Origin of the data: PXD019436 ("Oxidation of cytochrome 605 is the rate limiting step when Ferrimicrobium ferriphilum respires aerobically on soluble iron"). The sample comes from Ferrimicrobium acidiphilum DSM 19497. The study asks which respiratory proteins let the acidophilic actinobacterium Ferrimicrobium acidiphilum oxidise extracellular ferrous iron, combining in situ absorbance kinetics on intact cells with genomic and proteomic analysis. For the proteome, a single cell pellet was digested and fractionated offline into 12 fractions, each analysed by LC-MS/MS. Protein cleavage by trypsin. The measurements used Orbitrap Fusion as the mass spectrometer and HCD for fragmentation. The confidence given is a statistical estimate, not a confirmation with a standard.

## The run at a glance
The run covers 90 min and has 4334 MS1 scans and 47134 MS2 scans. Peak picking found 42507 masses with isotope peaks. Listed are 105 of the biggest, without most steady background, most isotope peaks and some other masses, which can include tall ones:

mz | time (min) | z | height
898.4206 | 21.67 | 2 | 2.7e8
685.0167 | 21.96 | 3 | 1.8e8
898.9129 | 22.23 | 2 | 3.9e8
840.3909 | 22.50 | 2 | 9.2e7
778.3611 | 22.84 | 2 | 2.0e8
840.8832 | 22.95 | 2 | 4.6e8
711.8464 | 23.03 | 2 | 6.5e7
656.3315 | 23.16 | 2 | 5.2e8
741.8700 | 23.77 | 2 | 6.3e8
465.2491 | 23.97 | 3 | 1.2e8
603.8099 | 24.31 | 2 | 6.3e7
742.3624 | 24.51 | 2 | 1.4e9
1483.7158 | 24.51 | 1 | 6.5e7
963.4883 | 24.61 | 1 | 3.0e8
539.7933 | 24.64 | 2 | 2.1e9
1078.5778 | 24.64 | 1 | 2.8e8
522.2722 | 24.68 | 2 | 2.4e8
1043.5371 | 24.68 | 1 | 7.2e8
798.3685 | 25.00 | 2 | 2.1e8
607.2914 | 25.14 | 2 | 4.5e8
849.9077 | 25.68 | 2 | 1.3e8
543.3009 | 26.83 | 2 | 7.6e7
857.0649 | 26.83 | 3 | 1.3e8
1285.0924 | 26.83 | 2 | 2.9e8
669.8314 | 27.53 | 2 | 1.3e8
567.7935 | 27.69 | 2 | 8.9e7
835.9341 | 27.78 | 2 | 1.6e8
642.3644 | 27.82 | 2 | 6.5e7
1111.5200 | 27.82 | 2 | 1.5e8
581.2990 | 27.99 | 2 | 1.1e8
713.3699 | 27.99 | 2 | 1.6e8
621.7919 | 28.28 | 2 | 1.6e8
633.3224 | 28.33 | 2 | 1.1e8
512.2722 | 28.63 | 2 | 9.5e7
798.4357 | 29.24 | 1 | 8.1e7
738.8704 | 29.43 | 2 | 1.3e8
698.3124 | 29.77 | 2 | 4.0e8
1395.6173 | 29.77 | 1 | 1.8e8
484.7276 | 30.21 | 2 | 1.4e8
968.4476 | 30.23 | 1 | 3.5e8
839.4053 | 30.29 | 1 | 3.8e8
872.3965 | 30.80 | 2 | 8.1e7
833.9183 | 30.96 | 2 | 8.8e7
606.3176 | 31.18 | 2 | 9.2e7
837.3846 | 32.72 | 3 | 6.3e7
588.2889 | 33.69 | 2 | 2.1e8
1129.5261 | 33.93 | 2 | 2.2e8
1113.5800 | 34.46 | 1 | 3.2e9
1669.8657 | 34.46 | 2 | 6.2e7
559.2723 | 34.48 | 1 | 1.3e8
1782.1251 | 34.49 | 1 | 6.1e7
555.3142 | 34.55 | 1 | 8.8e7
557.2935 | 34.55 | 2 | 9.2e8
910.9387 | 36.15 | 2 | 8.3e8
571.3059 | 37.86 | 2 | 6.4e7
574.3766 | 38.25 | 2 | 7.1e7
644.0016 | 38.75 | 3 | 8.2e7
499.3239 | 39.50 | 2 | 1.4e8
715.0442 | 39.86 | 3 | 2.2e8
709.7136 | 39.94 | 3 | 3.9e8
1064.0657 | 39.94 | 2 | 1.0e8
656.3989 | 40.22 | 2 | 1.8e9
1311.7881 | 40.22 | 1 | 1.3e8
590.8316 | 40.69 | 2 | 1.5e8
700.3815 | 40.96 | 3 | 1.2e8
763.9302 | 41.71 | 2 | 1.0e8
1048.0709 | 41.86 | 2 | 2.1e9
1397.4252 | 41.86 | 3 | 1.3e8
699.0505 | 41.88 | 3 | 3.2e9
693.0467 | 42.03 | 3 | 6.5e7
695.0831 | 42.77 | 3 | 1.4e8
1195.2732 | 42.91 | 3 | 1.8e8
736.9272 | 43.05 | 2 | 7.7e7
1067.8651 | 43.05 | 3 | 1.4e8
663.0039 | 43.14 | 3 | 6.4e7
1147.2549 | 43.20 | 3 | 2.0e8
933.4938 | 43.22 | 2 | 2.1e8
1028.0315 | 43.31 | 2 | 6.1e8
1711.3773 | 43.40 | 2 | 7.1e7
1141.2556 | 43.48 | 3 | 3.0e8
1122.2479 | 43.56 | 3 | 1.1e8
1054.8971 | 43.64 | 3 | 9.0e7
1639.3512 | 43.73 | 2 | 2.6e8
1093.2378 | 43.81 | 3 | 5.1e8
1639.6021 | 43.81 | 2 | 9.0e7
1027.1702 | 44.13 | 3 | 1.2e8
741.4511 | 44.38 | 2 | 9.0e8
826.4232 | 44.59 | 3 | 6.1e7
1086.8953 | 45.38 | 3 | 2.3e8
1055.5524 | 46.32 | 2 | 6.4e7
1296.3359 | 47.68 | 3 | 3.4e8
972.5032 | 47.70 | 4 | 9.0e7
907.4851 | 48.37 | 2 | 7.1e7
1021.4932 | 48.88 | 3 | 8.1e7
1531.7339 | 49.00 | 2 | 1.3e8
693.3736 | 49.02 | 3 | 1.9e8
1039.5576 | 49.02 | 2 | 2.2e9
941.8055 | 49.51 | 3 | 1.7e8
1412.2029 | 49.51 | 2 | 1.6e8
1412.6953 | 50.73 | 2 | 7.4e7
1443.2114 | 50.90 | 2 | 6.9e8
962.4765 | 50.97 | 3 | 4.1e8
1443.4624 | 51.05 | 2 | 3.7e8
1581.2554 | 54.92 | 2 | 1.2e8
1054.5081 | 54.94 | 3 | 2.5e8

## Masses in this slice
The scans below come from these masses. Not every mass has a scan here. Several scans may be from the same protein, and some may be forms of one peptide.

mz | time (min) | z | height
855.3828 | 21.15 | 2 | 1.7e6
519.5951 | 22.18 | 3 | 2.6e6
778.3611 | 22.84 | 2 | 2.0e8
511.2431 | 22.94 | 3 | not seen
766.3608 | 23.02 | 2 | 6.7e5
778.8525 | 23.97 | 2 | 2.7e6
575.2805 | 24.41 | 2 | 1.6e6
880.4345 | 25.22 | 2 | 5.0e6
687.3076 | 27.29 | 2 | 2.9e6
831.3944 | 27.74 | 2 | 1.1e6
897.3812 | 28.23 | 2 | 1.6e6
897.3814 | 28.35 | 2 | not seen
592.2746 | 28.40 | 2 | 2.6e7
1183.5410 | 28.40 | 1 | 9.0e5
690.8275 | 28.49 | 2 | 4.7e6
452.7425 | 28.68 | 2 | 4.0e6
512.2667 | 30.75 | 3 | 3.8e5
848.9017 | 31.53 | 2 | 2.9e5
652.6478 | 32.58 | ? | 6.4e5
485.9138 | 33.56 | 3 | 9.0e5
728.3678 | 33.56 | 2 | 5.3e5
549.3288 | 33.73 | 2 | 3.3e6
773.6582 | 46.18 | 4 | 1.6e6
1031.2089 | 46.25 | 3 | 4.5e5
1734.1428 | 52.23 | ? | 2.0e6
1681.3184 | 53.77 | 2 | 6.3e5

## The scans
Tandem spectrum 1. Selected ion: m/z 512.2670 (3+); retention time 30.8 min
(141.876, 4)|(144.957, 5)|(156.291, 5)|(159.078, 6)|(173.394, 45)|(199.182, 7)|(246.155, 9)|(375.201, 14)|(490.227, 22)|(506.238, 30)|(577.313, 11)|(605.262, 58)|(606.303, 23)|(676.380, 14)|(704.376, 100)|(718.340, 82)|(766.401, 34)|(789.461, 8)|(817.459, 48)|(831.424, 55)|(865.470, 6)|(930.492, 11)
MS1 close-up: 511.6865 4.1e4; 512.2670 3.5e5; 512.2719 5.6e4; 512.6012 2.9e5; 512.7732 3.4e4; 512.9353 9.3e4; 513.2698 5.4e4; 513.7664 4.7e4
Assignments:
* 246.16 = y2 +AR
* 375.20 = y3 +Q[+0.9840]
* 490.23 = y4 +D
* 718.34 = y6 +LD
* 831.42 = y7 +L
* 930.49 = y8 +V
* 506.24 = b4
* 704.38 = b6 +VV
* 817.46 = b7 +L
* 676.38 = a6
* 789.46 = a7
Top candidate: RGEYVVLLDDQ[+0.9840]AR
Assignment confidence: confident

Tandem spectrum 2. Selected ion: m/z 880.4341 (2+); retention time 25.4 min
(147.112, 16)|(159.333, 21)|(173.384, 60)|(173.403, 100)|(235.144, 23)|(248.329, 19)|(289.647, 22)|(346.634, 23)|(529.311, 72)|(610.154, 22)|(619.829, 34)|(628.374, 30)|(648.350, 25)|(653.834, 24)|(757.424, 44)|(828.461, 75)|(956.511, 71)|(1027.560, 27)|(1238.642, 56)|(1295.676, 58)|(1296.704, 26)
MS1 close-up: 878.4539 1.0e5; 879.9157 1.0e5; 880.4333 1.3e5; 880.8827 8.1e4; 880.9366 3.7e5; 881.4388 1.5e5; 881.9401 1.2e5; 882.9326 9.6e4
Assignments:
* 529.31 = y5
* 628.37 = y6 +V
* 757.42 = y7 +E
* 828.46 = y8 +A
* 956.51 = y9 +Q
* 1027.56 = y10 +A
* 1238.64 = y12 +PN
* 619.83 = y12++
* 1295.68 = y13 +G
* 648.35 = y13++
* 235.14 = a2
Top candidate: VYDSGPNAQAEVGPVTR
Assignment confidence: confident

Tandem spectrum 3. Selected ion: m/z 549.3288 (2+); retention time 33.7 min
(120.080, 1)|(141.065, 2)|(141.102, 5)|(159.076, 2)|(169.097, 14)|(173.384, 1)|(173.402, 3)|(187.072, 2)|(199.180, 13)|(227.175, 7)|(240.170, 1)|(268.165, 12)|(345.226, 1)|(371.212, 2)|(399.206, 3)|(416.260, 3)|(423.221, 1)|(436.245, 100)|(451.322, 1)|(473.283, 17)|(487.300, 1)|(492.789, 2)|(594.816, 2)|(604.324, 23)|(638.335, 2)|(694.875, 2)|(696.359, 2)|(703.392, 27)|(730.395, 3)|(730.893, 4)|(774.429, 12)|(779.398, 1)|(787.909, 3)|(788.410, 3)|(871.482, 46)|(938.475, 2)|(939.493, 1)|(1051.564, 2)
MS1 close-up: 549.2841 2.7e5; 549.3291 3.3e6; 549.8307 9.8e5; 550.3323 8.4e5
Assignments:
* 345.23 = y3 +VAR
* 416.26 = y4 +A
* 473.28 = y5 +G
* 604.32 = y6 +M
* 703.39 = y7 +V
* 774.43 = y8 +A
* 871.48 = y9 +P
* 436.25 = y9++
* 492.79 = y10++ +L
* 227.18 = b2 +LL
* 199.18 = a2
* 141.10 = internal PA-CO
* 169.10 = internal PA
* 268.17 = internal PAV
* 399.21 = internal PAVM
Top candidate: LLPAVMGAVAR
Assignment confidence: confident

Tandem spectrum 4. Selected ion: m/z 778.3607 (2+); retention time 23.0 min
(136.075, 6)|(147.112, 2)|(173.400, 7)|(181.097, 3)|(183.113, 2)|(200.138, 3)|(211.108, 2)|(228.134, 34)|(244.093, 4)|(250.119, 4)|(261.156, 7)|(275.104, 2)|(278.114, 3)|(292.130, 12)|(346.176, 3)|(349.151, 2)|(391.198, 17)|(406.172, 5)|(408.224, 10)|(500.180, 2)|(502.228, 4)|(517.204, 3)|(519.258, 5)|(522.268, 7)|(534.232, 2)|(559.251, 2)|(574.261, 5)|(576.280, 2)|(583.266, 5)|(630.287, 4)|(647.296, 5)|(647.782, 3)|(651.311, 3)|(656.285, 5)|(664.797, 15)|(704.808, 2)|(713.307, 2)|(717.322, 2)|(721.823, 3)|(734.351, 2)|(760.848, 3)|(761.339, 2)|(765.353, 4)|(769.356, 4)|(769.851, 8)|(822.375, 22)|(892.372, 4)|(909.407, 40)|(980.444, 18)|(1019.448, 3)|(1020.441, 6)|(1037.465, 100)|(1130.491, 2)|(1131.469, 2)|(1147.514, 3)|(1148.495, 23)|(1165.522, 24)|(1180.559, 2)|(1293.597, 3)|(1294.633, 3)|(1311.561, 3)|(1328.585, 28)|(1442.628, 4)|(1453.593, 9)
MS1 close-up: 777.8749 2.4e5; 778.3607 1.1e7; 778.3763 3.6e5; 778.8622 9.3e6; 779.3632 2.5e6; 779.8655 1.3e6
Assignments:
* 147.11 = y1 +K
* 261.16 = y2 +N
* 408.22 = y3 +F
* 522.27 = y4 +N
* 651.31 = y5 +E
* 765.35 = y6 +N
* 822.38 = y7 +G
* 909.41 = y8 +S
* 980.44 = y9 +A
* 1037.47 = y10 +G
* 1165.52 = y11 +Q
* 583.27 = y11++
* 1328.59 = y12 +Y
* 664.80 = y12++
* 1442.63 = y13 +N
* 721.82 = y13++
* 228.13 = b2 +IN
* 391.20 = b3 +Y
* 519.26 = b4 +Q
* 576.28 = b5 +G
* 734.35 = b7 +AS
* 1148.50 = b11
* 892.37 = y8-NH3
* 1019.45 = y10-H2O
* 1020.44 = y10-NH3
* 1147.51 = y11-H2O
* 574.26 = y11-H2O++
* 1311.56 = y12-NH3
* 656.29 = y12-NH3++
* 713.31 = y13-NH3++
* 211.11 = b2-NH3
* 502.23 = b4-NH3
* 559.25 = b5-NH3
* 630.29 = b6-NH3
* 717.32 = b7-NH3
* 1130.49 = b11-H2O
* 1131.47 = b11-NH3
* 200.14 = a2
* 769.36 = precursor-H2O++
* 769.85 = precursor-NH3++
* 244.09 = internal NE
* 250.12 = internal NY-CO
* 278.11 = internal NY
* 292.13 = internal YQ
* 349.15 = internal YQG
* 406.17 = internal NYQ
* 136.08 = Imm-Y
Top candidate: INYQGASGNENFNK
Assignment confidence: confident

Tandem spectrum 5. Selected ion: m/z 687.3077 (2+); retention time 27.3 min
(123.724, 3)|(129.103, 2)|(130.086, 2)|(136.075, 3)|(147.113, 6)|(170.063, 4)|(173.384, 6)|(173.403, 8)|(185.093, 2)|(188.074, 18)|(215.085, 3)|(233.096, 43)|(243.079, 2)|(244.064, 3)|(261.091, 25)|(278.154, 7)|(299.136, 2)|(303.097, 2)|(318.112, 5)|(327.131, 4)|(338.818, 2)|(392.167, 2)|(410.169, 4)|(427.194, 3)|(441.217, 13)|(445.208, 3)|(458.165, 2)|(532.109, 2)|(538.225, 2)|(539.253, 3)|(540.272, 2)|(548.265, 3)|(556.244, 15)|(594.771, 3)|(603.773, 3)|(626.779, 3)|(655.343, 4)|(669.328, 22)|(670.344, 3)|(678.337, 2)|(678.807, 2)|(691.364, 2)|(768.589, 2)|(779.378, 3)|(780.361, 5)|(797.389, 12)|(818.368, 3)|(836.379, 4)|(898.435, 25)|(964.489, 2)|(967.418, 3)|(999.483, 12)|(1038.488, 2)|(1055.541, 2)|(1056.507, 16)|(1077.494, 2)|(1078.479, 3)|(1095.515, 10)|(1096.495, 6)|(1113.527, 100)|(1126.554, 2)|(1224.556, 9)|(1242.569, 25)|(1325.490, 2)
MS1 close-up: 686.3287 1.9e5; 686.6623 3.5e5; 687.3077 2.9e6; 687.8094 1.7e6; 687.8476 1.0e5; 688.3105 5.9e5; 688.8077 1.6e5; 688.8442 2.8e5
Assignments:
* 147.11 = y1 +K
* 278.15 = y2 +M
* 441.22 = y3 +Y
* 556.24 = y4 +D
* 669.33 = y5 +L
* 797.39 = y6 +Q
* 898.44 = y7 +T
* 999.48 = y8 +T
* 1056.51 = y9 +G
* 1113.53 = y10 +G
* 1242.57 = y11 +E
* 261.09 = b2 +ME
* 318.11 = b3 +G
* 818.37 = b8
* 129.10 = y1-H2O
* 130.09 = y1-NH3
* 779.38 = y6-H2O
* 780.36 = y6-NH3
* 1038.49 = y9-H2O
* 1095.52 = y10-H2O
* 1096.50 = y10-NH3
* 548.27 = y10-H2O++
* 1224.56 = y11-H2O
* 243.08 = b2-H2O
* 233.10 = a2
* 136.08 = Imm-Y
Top candidate: MEGGTTQLDYMK
Assignment confidence: confident

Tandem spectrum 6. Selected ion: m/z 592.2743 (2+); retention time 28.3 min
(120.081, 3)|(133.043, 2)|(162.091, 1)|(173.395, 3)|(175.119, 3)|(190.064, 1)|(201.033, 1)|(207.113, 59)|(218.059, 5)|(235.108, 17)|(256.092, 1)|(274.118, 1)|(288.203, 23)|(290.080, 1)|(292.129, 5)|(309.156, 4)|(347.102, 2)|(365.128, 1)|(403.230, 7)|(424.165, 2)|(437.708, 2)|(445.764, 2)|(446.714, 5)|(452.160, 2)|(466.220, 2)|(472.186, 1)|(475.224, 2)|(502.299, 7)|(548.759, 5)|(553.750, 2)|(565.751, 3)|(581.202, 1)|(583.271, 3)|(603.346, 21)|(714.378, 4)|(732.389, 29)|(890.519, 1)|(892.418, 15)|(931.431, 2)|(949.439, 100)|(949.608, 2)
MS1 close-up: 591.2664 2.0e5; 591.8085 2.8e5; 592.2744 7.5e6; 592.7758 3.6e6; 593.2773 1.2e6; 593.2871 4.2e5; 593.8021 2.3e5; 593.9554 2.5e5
Assignments:
* 175.12 = y1 +R
* 288.20 = y2 +L
* 403.23 = y3 +D
* 502.30 = y4 +V
* 603.35 = y5 +T
* 732.39 = y6 +E
* 892.42 = y7 +C[+57.0215]
* 446.71 = y7++
* 949.44 = y8 +G
* 475.22 = y8++
* 548.76 = y9++ +F
* 235.11 = b2 +SF
* 292.13 = b3 +G
* 452.16 = b4 +C[+57.0215]
* 581.20 = b5 +E
* 714.38 = y6-H2O
* 437.71 = y7-H2O++
* 931.43 = y8-H2O
* 466.22 = y8-H2O++
* 274.12 = b3-H2O
* 207.11 = a2
* 424.17 = a4
* 583.27 = precursor-H2O++
* 190.06 = internal GC[+57.0215]-CO
* 218.06 = internal GC[+57.0215]
* 290.08 = internal C[+57.0215]E
* 347.10 = internal GC[+57.0215]E
* 365.13 = internal FGC[+57.0215]
* 120.08 = Imm-F
* 133.04 = Imm-C(cam)
Top candidate: SFGC[+57.0215]ETVDLR
Assignment confidence: confident

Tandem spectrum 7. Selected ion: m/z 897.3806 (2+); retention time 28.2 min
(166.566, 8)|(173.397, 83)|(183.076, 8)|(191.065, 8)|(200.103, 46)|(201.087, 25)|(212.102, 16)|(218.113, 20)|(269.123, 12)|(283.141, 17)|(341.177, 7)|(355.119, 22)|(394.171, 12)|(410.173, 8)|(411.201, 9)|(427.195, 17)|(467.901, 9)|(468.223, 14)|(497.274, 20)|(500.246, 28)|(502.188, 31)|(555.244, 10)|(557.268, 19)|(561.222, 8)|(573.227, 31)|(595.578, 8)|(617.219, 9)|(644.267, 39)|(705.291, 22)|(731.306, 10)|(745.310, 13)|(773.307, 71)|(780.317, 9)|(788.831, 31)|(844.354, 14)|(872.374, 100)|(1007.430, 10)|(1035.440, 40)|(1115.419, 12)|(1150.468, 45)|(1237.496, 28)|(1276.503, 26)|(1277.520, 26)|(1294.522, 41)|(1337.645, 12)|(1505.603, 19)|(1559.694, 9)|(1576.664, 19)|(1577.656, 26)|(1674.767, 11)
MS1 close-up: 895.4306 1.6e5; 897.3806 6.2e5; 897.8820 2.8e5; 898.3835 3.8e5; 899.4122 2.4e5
Assignments:
* 218.11 = y2 +QA
* 500.25 = y5 +PNA
* 557.27 = y6 +G
* 355.12 = b3 +GC[+57.0215]H
* 502.19 = b4 +F
* 573.23 = b5 +A
* 644.27 = b6 +A
* 773.31 = b7 +E
* 872.37 = b8 +V
* 1035.44 = b9 +Y
* 1150.47 = b10 +D
* 1237.50 = b11 +S
* 1294.52 = b12 +G
* 1505.60 = b14 +PN
* 1576.66 = b15 +A
* 788.83 = b15++
* 200.10 = y2-H2O
* 201.09 = y2-NH3
* 1559.69 = y15-NH3
* 1276.50 = b12-H2O
* 780.32 = b15-NH3++
* 844.35 = b16-NH3++
* 745.31 = a7
* 212.10 = internal PN
* 269.12 = internal GPN
* 283.14 = internal PNA
* 411.20 = internal PNAQ
* 1577.66 = b15 13C
Top candidate: GC[+57.0215]HFAAEVYDSGPNAQA
Assignment confidence: confident

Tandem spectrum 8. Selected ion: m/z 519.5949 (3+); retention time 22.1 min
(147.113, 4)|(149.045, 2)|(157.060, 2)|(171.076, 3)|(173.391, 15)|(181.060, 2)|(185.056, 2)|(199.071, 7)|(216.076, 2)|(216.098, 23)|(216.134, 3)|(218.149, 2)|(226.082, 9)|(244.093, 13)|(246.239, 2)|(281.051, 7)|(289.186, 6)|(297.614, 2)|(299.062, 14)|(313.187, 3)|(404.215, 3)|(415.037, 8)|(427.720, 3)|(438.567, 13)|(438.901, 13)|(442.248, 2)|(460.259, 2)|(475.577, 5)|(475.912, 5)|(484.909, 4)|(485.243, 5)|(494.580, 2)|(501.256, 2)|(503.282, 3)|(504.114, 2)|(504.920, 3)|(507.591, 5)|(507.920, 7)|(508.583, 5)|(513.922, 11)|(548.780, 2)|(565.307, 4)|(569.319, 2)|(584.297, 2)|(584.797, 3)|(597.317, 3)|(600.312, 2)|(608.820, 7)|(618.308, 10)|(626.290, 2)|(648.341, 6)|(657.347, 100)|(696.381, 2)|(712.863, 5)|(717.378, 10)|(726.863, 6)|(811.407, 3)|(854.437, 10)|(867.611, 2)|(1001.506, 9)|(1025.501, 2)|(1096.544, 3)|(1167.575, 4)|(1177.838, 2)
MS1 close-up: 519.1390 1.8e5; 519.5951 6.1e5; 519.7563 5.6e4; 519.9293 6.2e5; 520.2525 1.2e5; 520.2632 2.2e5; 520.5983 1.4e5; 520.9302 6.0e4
Assignments:
* 147.11 = y1 +K
* 218.15 = y2 +A
* 289.19 = y3 +A
* 404.22 = y4 +D
* 503.28 = y5 +V
* 618.31 = y6 +D
* 717.38 = y7 +V
* 854.44 = y8 +H
* 427.72 = y8++
* 1001.51 = y9 +F
* 501.26 = y9++
* 565.31 = y10++ +K
* 608.82 = y11++ +S
* 657.35 = y12++ +P
* 438.57 = y12+++
* 244.09 = b2 +NE
* 600.31 = y11-NH3++
* 648.34 = y12-H2O++
* 712.86 = y13-H2O++
* 226.08 = b2-H2O
* 626.29 = b11-NH3++
* 216.10 = a2
* 513.92 = precursor-NH3+++
* 216.13 = internal SK
* 313.19 = internal PSK
* 460.26 = internal PSKF
* 597.32 = internal PSKFH
* 696.38 = internal PSKFHV
* 438.90 = y12+++ 13C
Top candidate: NEPSKFHVDVDAAK
Assignment confidence: confident

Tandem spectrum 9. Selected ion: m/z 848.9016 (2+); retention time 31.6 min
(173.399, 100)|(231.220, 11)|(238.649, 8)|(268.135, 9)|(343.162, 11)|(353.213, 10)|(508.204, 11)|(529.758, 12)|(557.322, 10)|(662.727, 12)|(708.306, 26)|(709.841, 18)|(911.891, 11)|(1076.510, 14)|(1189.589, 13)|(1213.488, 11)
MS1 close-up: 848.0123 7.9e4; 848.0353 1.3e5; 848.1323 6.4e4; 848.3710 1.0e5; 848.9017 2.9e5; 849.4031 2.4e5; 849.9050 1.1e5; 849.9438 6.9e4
Assignments:
* 508.20 = y4
* 708.31 = b9
* 1076.51 = b13
* 1189.59 = b14 +L
* 709.84 = b16++ +ND
* 529.76 = b13-H2O++
* 343.16 = internal LND
Top candidate: GHGAGAGEAPATVLNDIM[+15.9949]
Assignment confidence: tentative

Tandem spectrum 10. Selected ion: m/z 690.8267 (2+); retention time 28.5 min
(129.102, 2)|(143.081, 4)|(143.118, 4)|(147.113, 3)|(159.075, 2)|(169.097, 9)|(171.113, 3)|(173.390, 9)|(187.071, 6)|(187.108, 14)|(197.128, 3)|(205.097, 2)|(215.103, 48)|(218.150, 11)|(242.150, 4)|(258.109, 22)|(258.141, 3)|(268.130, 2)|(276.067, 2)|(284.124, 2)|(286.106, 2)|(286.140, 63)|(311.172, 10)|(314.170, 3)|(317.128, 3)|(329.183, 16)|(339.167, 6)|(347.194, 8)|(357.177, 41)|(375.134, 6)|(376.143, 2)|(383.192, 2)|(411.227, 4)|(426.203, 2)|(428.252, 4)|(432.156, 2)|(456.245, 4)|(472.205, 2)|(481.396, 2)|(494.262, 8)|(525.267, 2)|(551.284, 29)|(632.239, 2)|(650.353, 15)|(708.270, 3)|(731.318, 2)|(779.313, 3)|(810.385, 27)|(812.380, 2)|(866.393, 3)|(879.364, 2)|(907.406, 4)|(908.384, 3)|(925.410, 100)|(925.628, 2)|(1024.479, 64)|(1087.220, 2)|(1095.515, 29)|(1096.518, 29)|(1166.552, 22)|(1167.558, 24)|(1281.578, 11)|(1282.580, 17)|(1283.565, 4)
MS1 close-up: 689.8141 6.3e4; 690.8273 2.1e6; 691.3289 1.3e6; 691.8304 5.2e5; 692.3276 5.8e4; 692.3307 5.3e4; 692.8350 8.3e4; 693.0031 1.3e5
Assignments:
* 147.11 = y1 +K
* 218.15 = y2 +A
* 347.19 = y3 +E
* 494.26 = y4 +F
* 551.28 = y5 +G
* 650.35 = y6 +V
* 810.39 = y7 +C[+57.0215]
* 925.41 = y8 +D
* 1024.48 = y9 +V
* 1095.52 = y10 +A
* 1166.55 = y11 +A
* 1281.58 = y12 +D
* 215.10 = b2 +VD
* 286.14 = b3 +A
* 357.18 = b4 +A
* 456.25 = b5 +V
* 129.10 = y1-H2O
* 329.18 = y3-H2O
* 907.41 = y8-H2O
* 908.38 = y8-NH3
* 268.13 = b3-H2O
* 339.17 = b4-H2O
* 187.11 = a2
* 428.25 = a5
* 143.08 = internal AA
* 143.12 = internal AV-CO
* 159.08 = internal DA-CO
* 171.11 = internal AV
* 187.07 = internal DA
* 205.10 = internal GF
* 242.15 = internal AAV
* 258.11 = internal DAA
* 276.07 = internal DC[+57.0215]
* 317.13 = internal C[+57.0215]VG
* 375.13 = internal VDC[+57.0215]
* 432.16 = internal DC[+57.0215]VG
* 1096.52 = y10 13C
* 1167.56 = y11 13C
Top candidate: VDAAVDC[+57.0215]VGFEAK
Assignment confidence: confident

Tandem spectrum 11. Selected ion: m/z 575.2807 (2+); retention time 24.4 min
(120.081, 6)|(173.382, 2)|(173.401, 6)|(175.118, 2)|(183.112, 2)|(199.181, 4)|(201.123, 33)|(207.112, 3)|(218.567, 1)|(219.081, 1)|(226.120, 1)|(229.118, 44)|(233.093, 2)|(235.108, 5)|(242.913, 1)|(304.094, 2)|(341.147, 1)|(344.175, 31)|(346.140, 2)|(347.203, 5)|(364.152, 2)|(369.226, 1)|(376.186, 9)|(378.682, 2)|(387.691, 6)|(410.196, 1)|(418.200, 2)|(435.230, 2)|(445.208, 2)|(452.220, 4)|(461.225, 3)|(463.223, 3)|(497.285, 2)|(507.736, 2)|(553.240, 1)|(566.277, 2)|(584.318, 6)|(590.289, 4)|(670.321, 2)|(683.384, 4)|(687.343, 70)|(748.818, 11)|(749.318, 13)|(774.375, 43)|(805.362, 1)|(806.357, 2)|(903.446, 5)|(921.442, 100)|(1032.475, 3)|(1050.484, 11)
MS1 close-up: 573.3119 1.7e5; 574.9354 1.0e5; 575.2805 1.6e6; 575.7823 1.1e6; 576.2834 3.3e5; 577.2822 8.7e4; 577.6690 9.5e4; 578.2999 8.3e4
Assignments:
* 175.12 = y1 +R
* 347.20 = y3 +AT
* 590.29 = y5 +QD
* 687.34 = y6 +P
* 344.18 = y6++
* 774.38 = y7 +S
* 387.69 = y7++
* 921.44 = y8 +F
* 461.23 = y8++
* 1050.48 = y9 +E
* 229.12 = b2 +VE
* 376.19 = b3 +F
* 463.22 = b4 +S
* 378.68 = y7-H2O++
* 452.22 = y8-H2O++
* 1032.48 = y9-H2O
* 445.21 = b4-H2O
* 670.32 = b6-H2O
* 201.12 = a2
* 566.28 = precursor-H2O++
* 207.11 = internal FS-CO
* 226.12 = internal PQ
* 235.11 = internal FS
* 341.15 = internal PQD
* 346.14 = internal EFS-H2O
* 364.15 = internal EFS
* 120.08 = Imm-F
Top candidate: VEFSPQDATR
Assignment confidence: confident

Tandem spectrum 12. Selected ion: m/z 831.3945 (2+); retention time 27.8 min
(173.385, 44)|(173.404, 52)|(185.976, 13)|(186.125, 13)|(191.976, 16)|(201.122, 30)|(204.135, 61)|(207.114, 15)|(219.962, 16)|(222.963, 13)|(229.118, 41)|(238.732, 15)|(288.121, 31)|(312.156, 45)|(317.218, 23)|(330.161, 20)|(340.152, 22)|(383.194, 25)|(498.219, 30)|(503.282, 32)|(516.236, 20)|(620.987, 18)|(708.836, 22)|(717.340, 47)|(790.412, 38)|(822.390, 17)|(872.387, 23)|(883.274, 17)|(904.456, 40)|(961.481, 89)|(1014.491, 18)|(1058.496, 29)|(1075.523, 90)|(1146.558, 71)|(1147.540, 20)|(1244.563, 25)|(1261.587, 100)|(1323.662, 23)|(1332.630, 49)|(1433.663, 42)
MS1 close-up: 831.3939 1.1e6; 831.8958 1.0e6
Assignments:
* 204.14 = y2 +GK
* 317.22 = y3 +I
* 503.28 = y5 +DA
* 790.41 = y8 +GMV
* 904.46 = y9 +N
* 961.48 = y10 +G
* 1075.52 = y11 +N
* 1146.56 = y12 +A
* 1261.59 = y13 +D
* 1332.63 = y14 +A
* 1433.66 = y15 +T
* 717.34 = y15++
* 229.12 = b2 +EV
* 516.24 = b5 +TAD
* 186.13 = y2-H2O
* 1058.50 = y11-NH3
* 1244.56 = y13-NH3
* 312.16 = b3-H2O
* 383.19 = b4-H2O
* 498.22 = b5-H2O
* 201.12 = a2
* 822.39 = precursor-H2O++
* 288.12 = internal TAD
Top candidate: EVTADANGNGMVDAIGK
Assignment confidence: confident

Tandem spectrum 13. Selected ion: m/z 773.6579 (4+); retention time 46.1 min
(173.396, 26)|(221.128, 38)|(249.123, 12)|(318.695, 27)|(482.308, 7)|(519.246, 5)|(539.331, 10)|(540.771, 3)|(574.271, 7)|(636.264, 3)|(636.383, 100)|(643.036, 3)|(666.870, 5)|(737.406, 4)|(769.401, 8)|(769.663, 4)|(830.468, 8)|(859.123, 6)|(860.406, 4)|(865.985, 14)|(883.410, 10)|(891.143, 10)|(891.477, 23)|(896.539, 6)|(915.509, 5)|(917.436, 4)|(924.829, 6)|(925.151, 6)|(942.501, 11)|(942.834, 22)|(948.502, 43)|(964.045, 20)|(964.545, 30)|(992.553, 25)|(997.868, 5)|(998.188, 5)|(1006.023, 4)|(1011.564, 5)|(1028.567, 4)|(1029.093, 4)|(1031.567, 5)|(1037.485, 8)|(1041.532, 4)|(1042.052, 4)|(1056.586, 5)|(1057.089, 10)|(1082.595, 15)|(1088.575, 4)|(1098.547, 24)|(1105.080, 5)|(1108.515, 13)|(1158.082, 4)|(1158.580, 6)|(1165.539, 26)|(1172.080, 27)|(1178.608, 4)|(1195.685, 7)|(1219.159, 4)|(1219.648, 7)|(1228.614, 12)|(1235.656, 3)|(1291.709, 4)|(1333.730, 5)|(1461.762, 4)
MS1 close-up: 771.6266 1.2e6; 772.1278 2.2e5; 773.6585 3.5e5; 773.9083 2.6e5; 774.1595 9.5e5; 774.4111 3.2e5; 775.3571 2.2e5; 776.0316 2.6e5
Assignments:
* 482.31 = y4
* 539.33 = y5 +G
* 636.38 = y6 +P
* 318.70 = y6++
* 896.54 = y8 +FL
* 1011.56 = y9 +D
* 1082.60 = y10 +A
* 1195.69 = y11 +L
* 666.87 = y12++ +H
* 1461.76 = y13 +E
* 830.47 = y15++ +VV
* 865.99 = y16++ +A
* 915.51 = y17++ +V
* 964.05 = y18++ +P
* 643.04 = y18+++
* 992.55 = y19++ +G
* 1056.59 = y21++ +GA
* 1219.16 = y26++
* 891.14 = y28+++ +PH
* 924.83 = y29+++ +T
* 948.50 = y30+++ +A
* 249.12 = b2 +TF
* 883.41 = b10
* 1037.49 = b12 +PG
* 519.25 = b12++
* 1108.52 = b13 +A
* 1165.54 = b14 +G
* 1098.55 = b24++
* 1172.08 = b25++ +F
* 1228.61 = b26++ +L
* 574.27 = b14-H2O++
* 221.13 = a2
* 769.40 = precursor-NH3++++
* 891.48 = y28+++ 13C
* 964.55 = y18++ 13C
* 1057.09 = y21++ 13C
Top candidate: TFATPHGGGGPGAGPVAVVEHLADFLPGPLPR
Assignment confidence: confident

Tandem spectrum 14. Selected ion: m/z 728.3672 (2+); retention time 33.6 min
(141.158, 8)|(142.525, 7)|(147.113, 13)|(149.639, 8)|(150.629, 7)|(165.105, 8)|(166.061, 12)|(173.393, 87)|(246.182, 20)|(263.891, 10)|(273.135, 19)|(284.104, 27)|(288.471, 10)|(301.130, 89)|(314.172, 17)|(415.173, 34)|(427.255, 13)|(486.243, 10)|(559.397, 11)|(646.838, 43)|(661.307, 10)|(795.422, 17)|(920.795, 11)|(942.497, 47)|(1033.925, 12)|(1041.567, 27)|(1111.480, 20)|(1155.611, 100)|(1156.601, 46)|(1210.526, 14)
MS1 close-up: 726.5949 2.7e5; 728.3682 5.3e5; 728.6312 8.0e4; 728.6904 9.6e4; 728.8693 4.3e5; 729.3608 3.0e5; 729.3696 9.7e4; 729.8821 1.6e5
Assignments:
* 147.11 = y1 +K
* 246.18 = y2 +V
* 795.42 = y7
* 942.50 = y8 +F
* 1041.57 = y9 +V
* 1155.61 = y10 +N
* 646.84 = y11++ +H
* 301.13 = b2 +YH
* 415.17 = b3 +N
* 661.31 = b5 +VF
* 1111.48 = b9
* 273.14 = a2
Top candidate: YHNVFSSFEVVK
Assignment confidence: confident

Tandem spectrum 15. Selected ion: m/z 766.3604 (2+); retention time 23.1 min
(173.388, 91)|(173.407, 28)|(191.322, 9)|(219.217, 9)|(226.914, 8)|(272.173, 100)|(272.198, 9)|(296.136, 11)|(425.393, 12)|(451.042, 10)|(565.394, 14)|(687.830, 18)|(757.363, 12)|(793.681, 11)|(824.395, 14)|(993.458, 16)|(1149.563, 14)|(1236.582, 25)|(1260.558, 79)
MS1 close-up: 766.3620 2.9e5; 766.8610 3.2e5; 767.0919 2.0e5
Assignments:
* 272.17 = y2 +PR
* 993.46 = y9
* 1149.56 = y11 +GV
* 1236.58 = y12 +S
* 296.14 = b3 +GTH
* 824.40 = b9
* 1260.56 = b13
* 757.36 = precursor-H2O++
Top candidate: GTHSGVN[+0.9840]GIYSADPR
Assignment confidence: leaning

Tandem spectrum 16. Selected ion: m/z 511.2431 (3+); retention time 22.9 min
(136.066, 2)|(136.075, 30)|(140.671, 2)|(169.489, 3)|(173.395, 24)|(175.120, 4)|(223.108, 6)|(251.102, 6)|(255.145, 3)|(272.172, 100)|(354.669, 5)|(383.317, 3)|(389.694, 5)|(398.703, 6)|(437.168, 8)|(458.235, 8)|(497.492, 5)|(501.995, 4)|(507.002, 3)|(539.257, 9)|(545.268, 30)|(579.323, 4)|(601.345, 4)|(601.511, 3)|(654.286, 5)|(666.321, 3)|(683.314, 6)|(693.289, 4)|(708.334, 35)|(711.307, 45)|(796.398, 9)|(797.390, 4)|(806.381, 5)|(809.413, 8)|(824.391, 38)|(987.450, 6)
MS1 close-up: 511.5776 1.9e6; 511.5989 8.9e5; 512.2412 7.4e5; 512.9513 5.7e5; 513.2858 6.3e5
Assignments:
* 175.12 = y1 +R
* 272.17 = y2 +P
* 458.24 = y4 +AD
* 545.27 = y5 +S
* 708.33 = y6 +Y
* 354.67 = y6++
* 539.26 = b6
* 654.29 = b7 +N[+0.9840]
* 711.31 = b8 +G
* 824.39 = b9 +I
* 987.45 = b10 +Y
* 255.15 = y2-NH3
* 693.29 = b8-H2O
* 806.38 = b9-H2O
* 683.31 = a8
* 796.40 = a9
* 223.11 = internal YS-CO
* 251.10 = internal YS
* 437.17 = internal YSAD
* 136.08 = Imm-Y
Top candidate: GTHSGVN[+0.9840]GIYSADPR
Assignment confidence: confident

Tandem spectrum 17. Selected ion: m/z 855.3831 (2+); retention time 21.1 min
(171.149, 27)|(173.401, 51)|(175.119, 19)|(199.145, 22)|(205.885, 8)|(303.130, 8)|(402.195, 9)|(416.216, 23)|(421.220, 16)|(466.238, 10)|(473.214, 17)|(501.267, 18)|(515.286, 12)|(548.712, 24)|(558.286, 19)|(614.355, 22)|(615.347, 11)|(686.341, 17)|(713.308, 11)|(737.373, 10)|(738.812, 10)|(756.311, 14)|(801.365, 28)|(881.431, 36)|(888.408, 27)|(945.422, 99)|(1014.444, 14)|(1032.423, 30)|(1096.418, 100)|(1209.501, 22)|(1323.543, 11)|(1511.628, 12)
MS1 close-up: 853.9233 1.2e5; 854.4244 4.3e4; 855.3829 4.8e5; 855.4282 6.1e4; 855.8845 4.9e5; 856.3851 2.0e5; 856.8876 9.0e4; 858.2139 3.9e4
Assignments:
* 175.12 = y1 +R
* 421.22 = y3 +M[+15.9949]V
* 558.29 = y4 +H
* 686.34 = y5 +Q
* 801.37 = y6 +D
* 888.41 = y7 +S
* 945.42 = y8 +G
* 473.21 = y8++
* 1096.42 = y9 +C[+47.9847]
* 548.71 = y9++
* 1209.50 = y10 +I
* 1323.54 = y11 +N
* 1511.63 = y13 +ST
* 756.31 = y13++
* 199.15 = b2 +VV
* 501.27 = b5 +STN
* 614.36 = b6 +I
* 737.37 = y6-CH4SO
* 1032.42 = y9-CH4SO
* 171.15 = a2
* 303.13 = internal STN
* 416.22 = internal STNI
Top candidate: VVSTNIC[+47.9847]GSDQHM[+15.9949]VR
Assignment confidence: fairly confident

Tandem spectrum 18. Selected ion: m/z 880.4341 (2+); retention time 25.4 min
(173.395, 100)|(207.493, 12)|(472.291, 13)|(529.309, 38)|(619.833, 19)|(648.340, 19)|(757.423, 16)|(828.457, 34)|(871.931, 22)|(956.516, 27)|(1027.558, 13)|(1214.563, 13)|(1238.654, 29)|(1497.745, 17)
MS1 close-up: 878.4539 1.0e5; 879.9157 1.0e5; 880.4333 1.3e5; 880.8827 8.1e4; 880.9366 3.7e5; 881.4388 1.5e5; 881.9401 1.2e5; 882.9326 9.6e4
Same precursor as scan 2 and at about the same time. The peaks in common include that scan's y5, y7, y8, y9, y10, y12, y12++ and y13++.
Assignments:
* 472.29 = y4
* 529.31 = y5 +G
* 757.42 = y7 +EV
* 828.46 = y8 +A
* 956.52 = y9 +Q
* 1027.56 = y10 +A
* 1238.65 = y12 +PN
* 619.83 = y12++
* 648.34 = y13++ +G
* 1497.75 = y15 +DS
* 871.93 = precursor-NH3++
Top candidate: VYDSGPNAQAEVGPVTR
Assignment confidence: confident

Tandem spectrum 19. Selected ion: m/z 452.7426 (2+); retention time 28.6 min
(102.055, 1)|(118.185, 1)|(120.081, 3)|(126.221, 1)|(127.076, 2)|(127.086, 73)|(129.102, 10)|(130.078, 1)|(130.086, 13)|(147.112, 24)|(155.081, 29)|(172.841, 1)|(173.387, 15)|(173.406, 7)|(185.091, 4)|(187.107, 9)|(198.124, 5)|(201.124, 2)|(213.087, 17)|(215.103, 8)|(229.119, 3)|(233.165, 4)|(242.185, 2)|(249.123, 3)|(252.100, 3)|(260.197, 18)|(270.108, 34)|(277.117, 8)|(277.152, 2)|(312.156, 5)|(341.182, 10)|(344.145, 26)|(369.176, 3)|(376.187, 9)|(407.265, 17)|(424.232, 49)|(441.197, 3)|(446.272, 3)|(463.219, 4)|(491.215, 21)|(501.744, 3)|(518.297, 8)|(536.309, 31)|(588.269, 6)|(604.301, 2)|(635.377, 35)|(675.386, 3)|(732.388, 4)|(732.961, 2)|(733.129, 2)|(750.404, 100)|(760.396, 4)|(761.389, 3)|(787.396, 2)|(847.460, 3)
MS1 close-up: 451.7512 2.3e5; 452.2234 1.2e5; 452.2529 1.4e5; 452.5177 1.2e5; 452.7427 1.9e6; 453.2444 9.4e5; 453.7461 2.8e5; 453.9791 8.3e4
Assignments:
* 147.11 = y1 +K
* 260.20 = y2 +I
* 407.27 = y3 +F
* 536.31 = y4 +E
* 635.38 = y5 +V
* 750.40 = y6 +D
* 847.46 = y7 +P
* 424.23 = y7++
* 155.08 = b2 +GP
* 270.11 = b3 +D
* 369.18 = b4 +V
* 129.10 = y1-H2O
* 130.09 = y1-NH3
* 242.19 = y2-H2O
* 518.30 = y4-H2O
* 732.39 = y6-H2O
* 252.10 = b3-H2O
* 127.09 = a2
* 341.18 = a4
* 185.09 = internal PD-CO
* 187.11 = internal DV-CO
* 201.12 = internal VE-CO
* 213.09 = internal PD
* 215.10 = internal DV
* 229.12 = internal VE
* 249.12 = internal EF-CO
* 277.12 = internal EF
* 312.16 = internal PDV
* 344.15 = internal DVE
* 376.19 = internal VEF
* 441.20 = internal PDVE
* 491.22 = internal DVEF
* 588.27 = internal PDVEF
* 102.06 = Imm-E
* 120.08 = Imm-F
Top candidate: GPDVEFIK
Assignment confidence: confident

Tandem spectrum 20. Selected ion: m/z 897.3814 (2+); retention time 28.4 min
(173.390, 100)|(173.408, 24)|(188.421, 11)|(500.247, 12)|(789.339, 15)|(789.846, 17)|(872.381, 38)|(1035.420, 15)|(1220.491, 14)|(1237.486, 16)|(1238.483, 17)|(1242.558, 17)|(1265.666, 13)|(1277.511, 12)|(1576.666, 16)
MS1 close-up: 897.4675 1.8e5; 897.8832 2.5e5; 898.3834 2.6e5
The same precursor as scan 7 and at about the same time. Shared peaks include that scan's b8, b9, b11, b15 and y5.
Assignments:
* 500.25 = y5
* 872.38 = b8
* 1035.42 = b9 +Y
* 1237.49 = b11 +DS
* 1576.67 = b15
* 1238.48 = b11 13C
Top candidate: GC[+57.0215]HFAAEVYDSGPNAQA
Assignment confidence: fairly confident

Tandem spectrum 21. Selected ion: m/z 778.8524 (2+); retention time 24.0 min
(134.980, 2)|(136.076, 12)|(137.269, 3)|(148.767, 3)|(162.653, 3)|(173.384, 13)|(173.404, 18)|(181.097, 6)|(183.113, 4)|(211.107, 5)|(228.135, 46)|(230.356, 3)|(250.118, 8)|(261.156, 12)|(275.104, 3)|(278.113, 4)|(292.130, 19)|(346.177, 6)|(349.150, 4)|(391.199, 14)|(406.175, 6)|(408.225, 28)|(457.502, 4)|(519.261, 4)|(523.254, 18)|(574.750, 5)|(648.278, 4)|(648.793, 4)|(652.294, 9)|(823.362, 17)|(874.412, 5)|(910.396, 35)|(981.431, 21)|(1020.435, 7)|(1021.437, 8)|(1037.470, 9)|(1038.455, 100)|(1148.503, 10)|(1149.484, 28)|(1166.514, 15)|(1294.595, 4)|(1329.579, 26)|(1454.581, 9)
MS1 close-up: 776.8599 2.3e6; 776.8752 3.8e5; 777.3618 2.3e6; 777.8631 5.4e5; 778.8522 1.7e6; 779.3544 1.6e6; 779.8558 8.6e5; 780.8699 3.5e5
Against scan 4, this peptide measures about 0.98 Da heavier. Recurring here: that scan's b2, b3, b4, y2 and y3. Moved by the same mass: scan 4's b11 to 1149.48, y4 to 523.25, y5 to 652.29, y7 to 823.36, y8 to 910.40.
Assignments:
* 261.16 = y2 +NK
* 408.23 = y3 +F
* 523.25 = y4 +N[+0.9840]
* 652.29 = y5 +E
* 823.36 = y7 +GN
* 910.40 = y8 +S
* 981.43 = y9 +A
* 1038.46 = y10 +G
* 1166.51 = y11 +Q
* 1329.58 = y12 +Y
* 228.14 = b2 +IN
* 391.20 = b3 +Y
* 519.26 = b4 +Q
* 1149.48 = b11
* 1020.44 = y10-H2O
* 1021.44 = y10-NH3
* 1148.50 = y11-H2O
* 574.75 = y11-H2O++
* 211.11 = b2-NH3
* 250.12 = internal NY-CO
* 278.11 = internal NY
* 292.13 = internal YQ
* 349.15 = internal YQG
* 406.18 = internal NYQ
* 136.08 = Imm-Y
Top candidate: INYQGASGNEN[+0.9840]FNK
Assignment confidence: confident

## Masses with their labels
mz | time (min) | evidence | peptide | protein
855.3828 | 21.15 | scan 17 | VVSTNIC[+47.9847]GSDQHM[+15.9949]VR | fdhA
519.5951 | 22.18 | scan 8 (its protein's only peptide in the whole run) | NEPSKFHVDVDAAK | rpsP (rests on one peptide)
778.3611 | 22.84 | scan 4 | INYQGASGNENFNK | Leucine-binding protein domain-containing protein (A0A0D8FSZ8)
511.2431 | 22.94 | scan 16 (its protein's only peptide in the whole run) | GTHSGVN[+0.9840]GIYSADPR | pyrH (rests on one peptide)
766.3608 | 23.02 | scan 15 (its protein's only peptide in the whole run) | GTHSGVN[+0.9840]GIYSADPR (uncertain) | pyrH, if the peptide is right (rests on one peptide)
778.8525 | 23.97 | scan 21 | INYQGASGNEN[+0.9840]FNK | Leucine-binding protein domain-containing protein (A0A0D8FSZ8)
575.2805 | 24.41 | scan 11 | VEFSPQDATR | leuA1
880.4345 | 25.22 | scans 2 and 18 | VYDSGPNAQAEVGPVTR | Leucine-binding protein domain-containing protein (A0A0D8FSZ8)
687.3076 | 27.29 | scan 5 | MEGGTTQLDYMK | Leucine-binding protein domain-containing protein (A0A0D8FSZ8)
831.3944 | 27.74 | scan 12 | EVTADANGNGMVDAIGK | leuA1
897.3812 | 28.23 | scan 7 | GC[+57.0215]HFAAEVYDSGPNAQA | Leucine-binding protein domain-containing protein (A0A0D8FSZ8)
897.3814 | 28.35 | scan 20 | GC[+57.0215]HFAAEVYDSGPNAQA | Leucine-binding protein domain-containing protein (A0A0D8FSZ8)
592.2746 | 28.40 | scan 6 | SFGC[+57.0215]ETVDLR | fdhA
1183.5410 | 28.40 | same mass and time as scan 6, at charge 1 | SFGC[+57.0215]ETVDLR | fdhA
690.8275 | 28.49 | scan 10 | VDAAVDC[+57.0215]VGFEAK | fdhA
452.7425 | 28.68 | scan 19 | GPDVEFIK | fdhA
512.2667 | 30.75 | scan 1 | RGEYVVLLDDQ[+0.9840]AR | Putative zinc ribbon domain protein (A0A0D8FU14)
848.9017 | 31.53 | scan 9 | GHGAGAGEAPATVLNDIM[+15.9949] (uncertain) | fdhA, if the peptide is right
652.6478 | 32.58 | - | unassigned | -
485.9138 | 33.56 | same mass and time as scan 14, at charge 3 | YHNVFSSFEVVK | Leucine-binding protein domain-containing protein (A0A0D8FSZ8)
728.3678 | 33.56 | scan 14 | YHNVFSSFEVVK | Leucine-binding protein domain-containing protein (A0A0D8FSZ8)
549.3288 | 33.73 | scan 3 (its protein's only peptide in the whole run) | LLPAVMGAVAR | Amino acid permease (A0A0D8FQ45) (rests on one peptide)
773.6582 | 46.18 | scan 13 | TFATPHGGGGPGAGPVAVVEHLADFLPGPLPR | gcvPB
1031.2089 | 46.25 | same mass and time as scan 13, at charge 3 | TFATPHGGGGPGAGPVAVVEHLADFLPGPLPR | gcvPB
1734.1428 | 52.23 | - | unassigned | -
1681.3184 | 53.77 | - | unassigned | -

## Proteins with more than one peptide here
- Scans 2, 4, 5, 7, 14, 18, 20 and 21: 5 peptides of Leucine-binding protein domain-containing protein (FEAC_21700, A0A0D8FSZ8). These scans cover residues 148-159, 186-209 and 387-412 of its 434 residues.
- Scans 6, 10, 17 and 19: 4 peptides of Glutathione-independent formaldehyde dehydrogenase (fdhA, A0A0D8FW21). These scans cover residues 50-64, 87-94, 238-247 and 265-277 of its 405 residues. Scan 9 may belong here too.
- Scans 11 and 12: 2 peptides of 2-isopropylmalate synthase (leuA1, A0A0D8FWY0). These scans cover residues 136-145 and 417-433 of its 511 residues.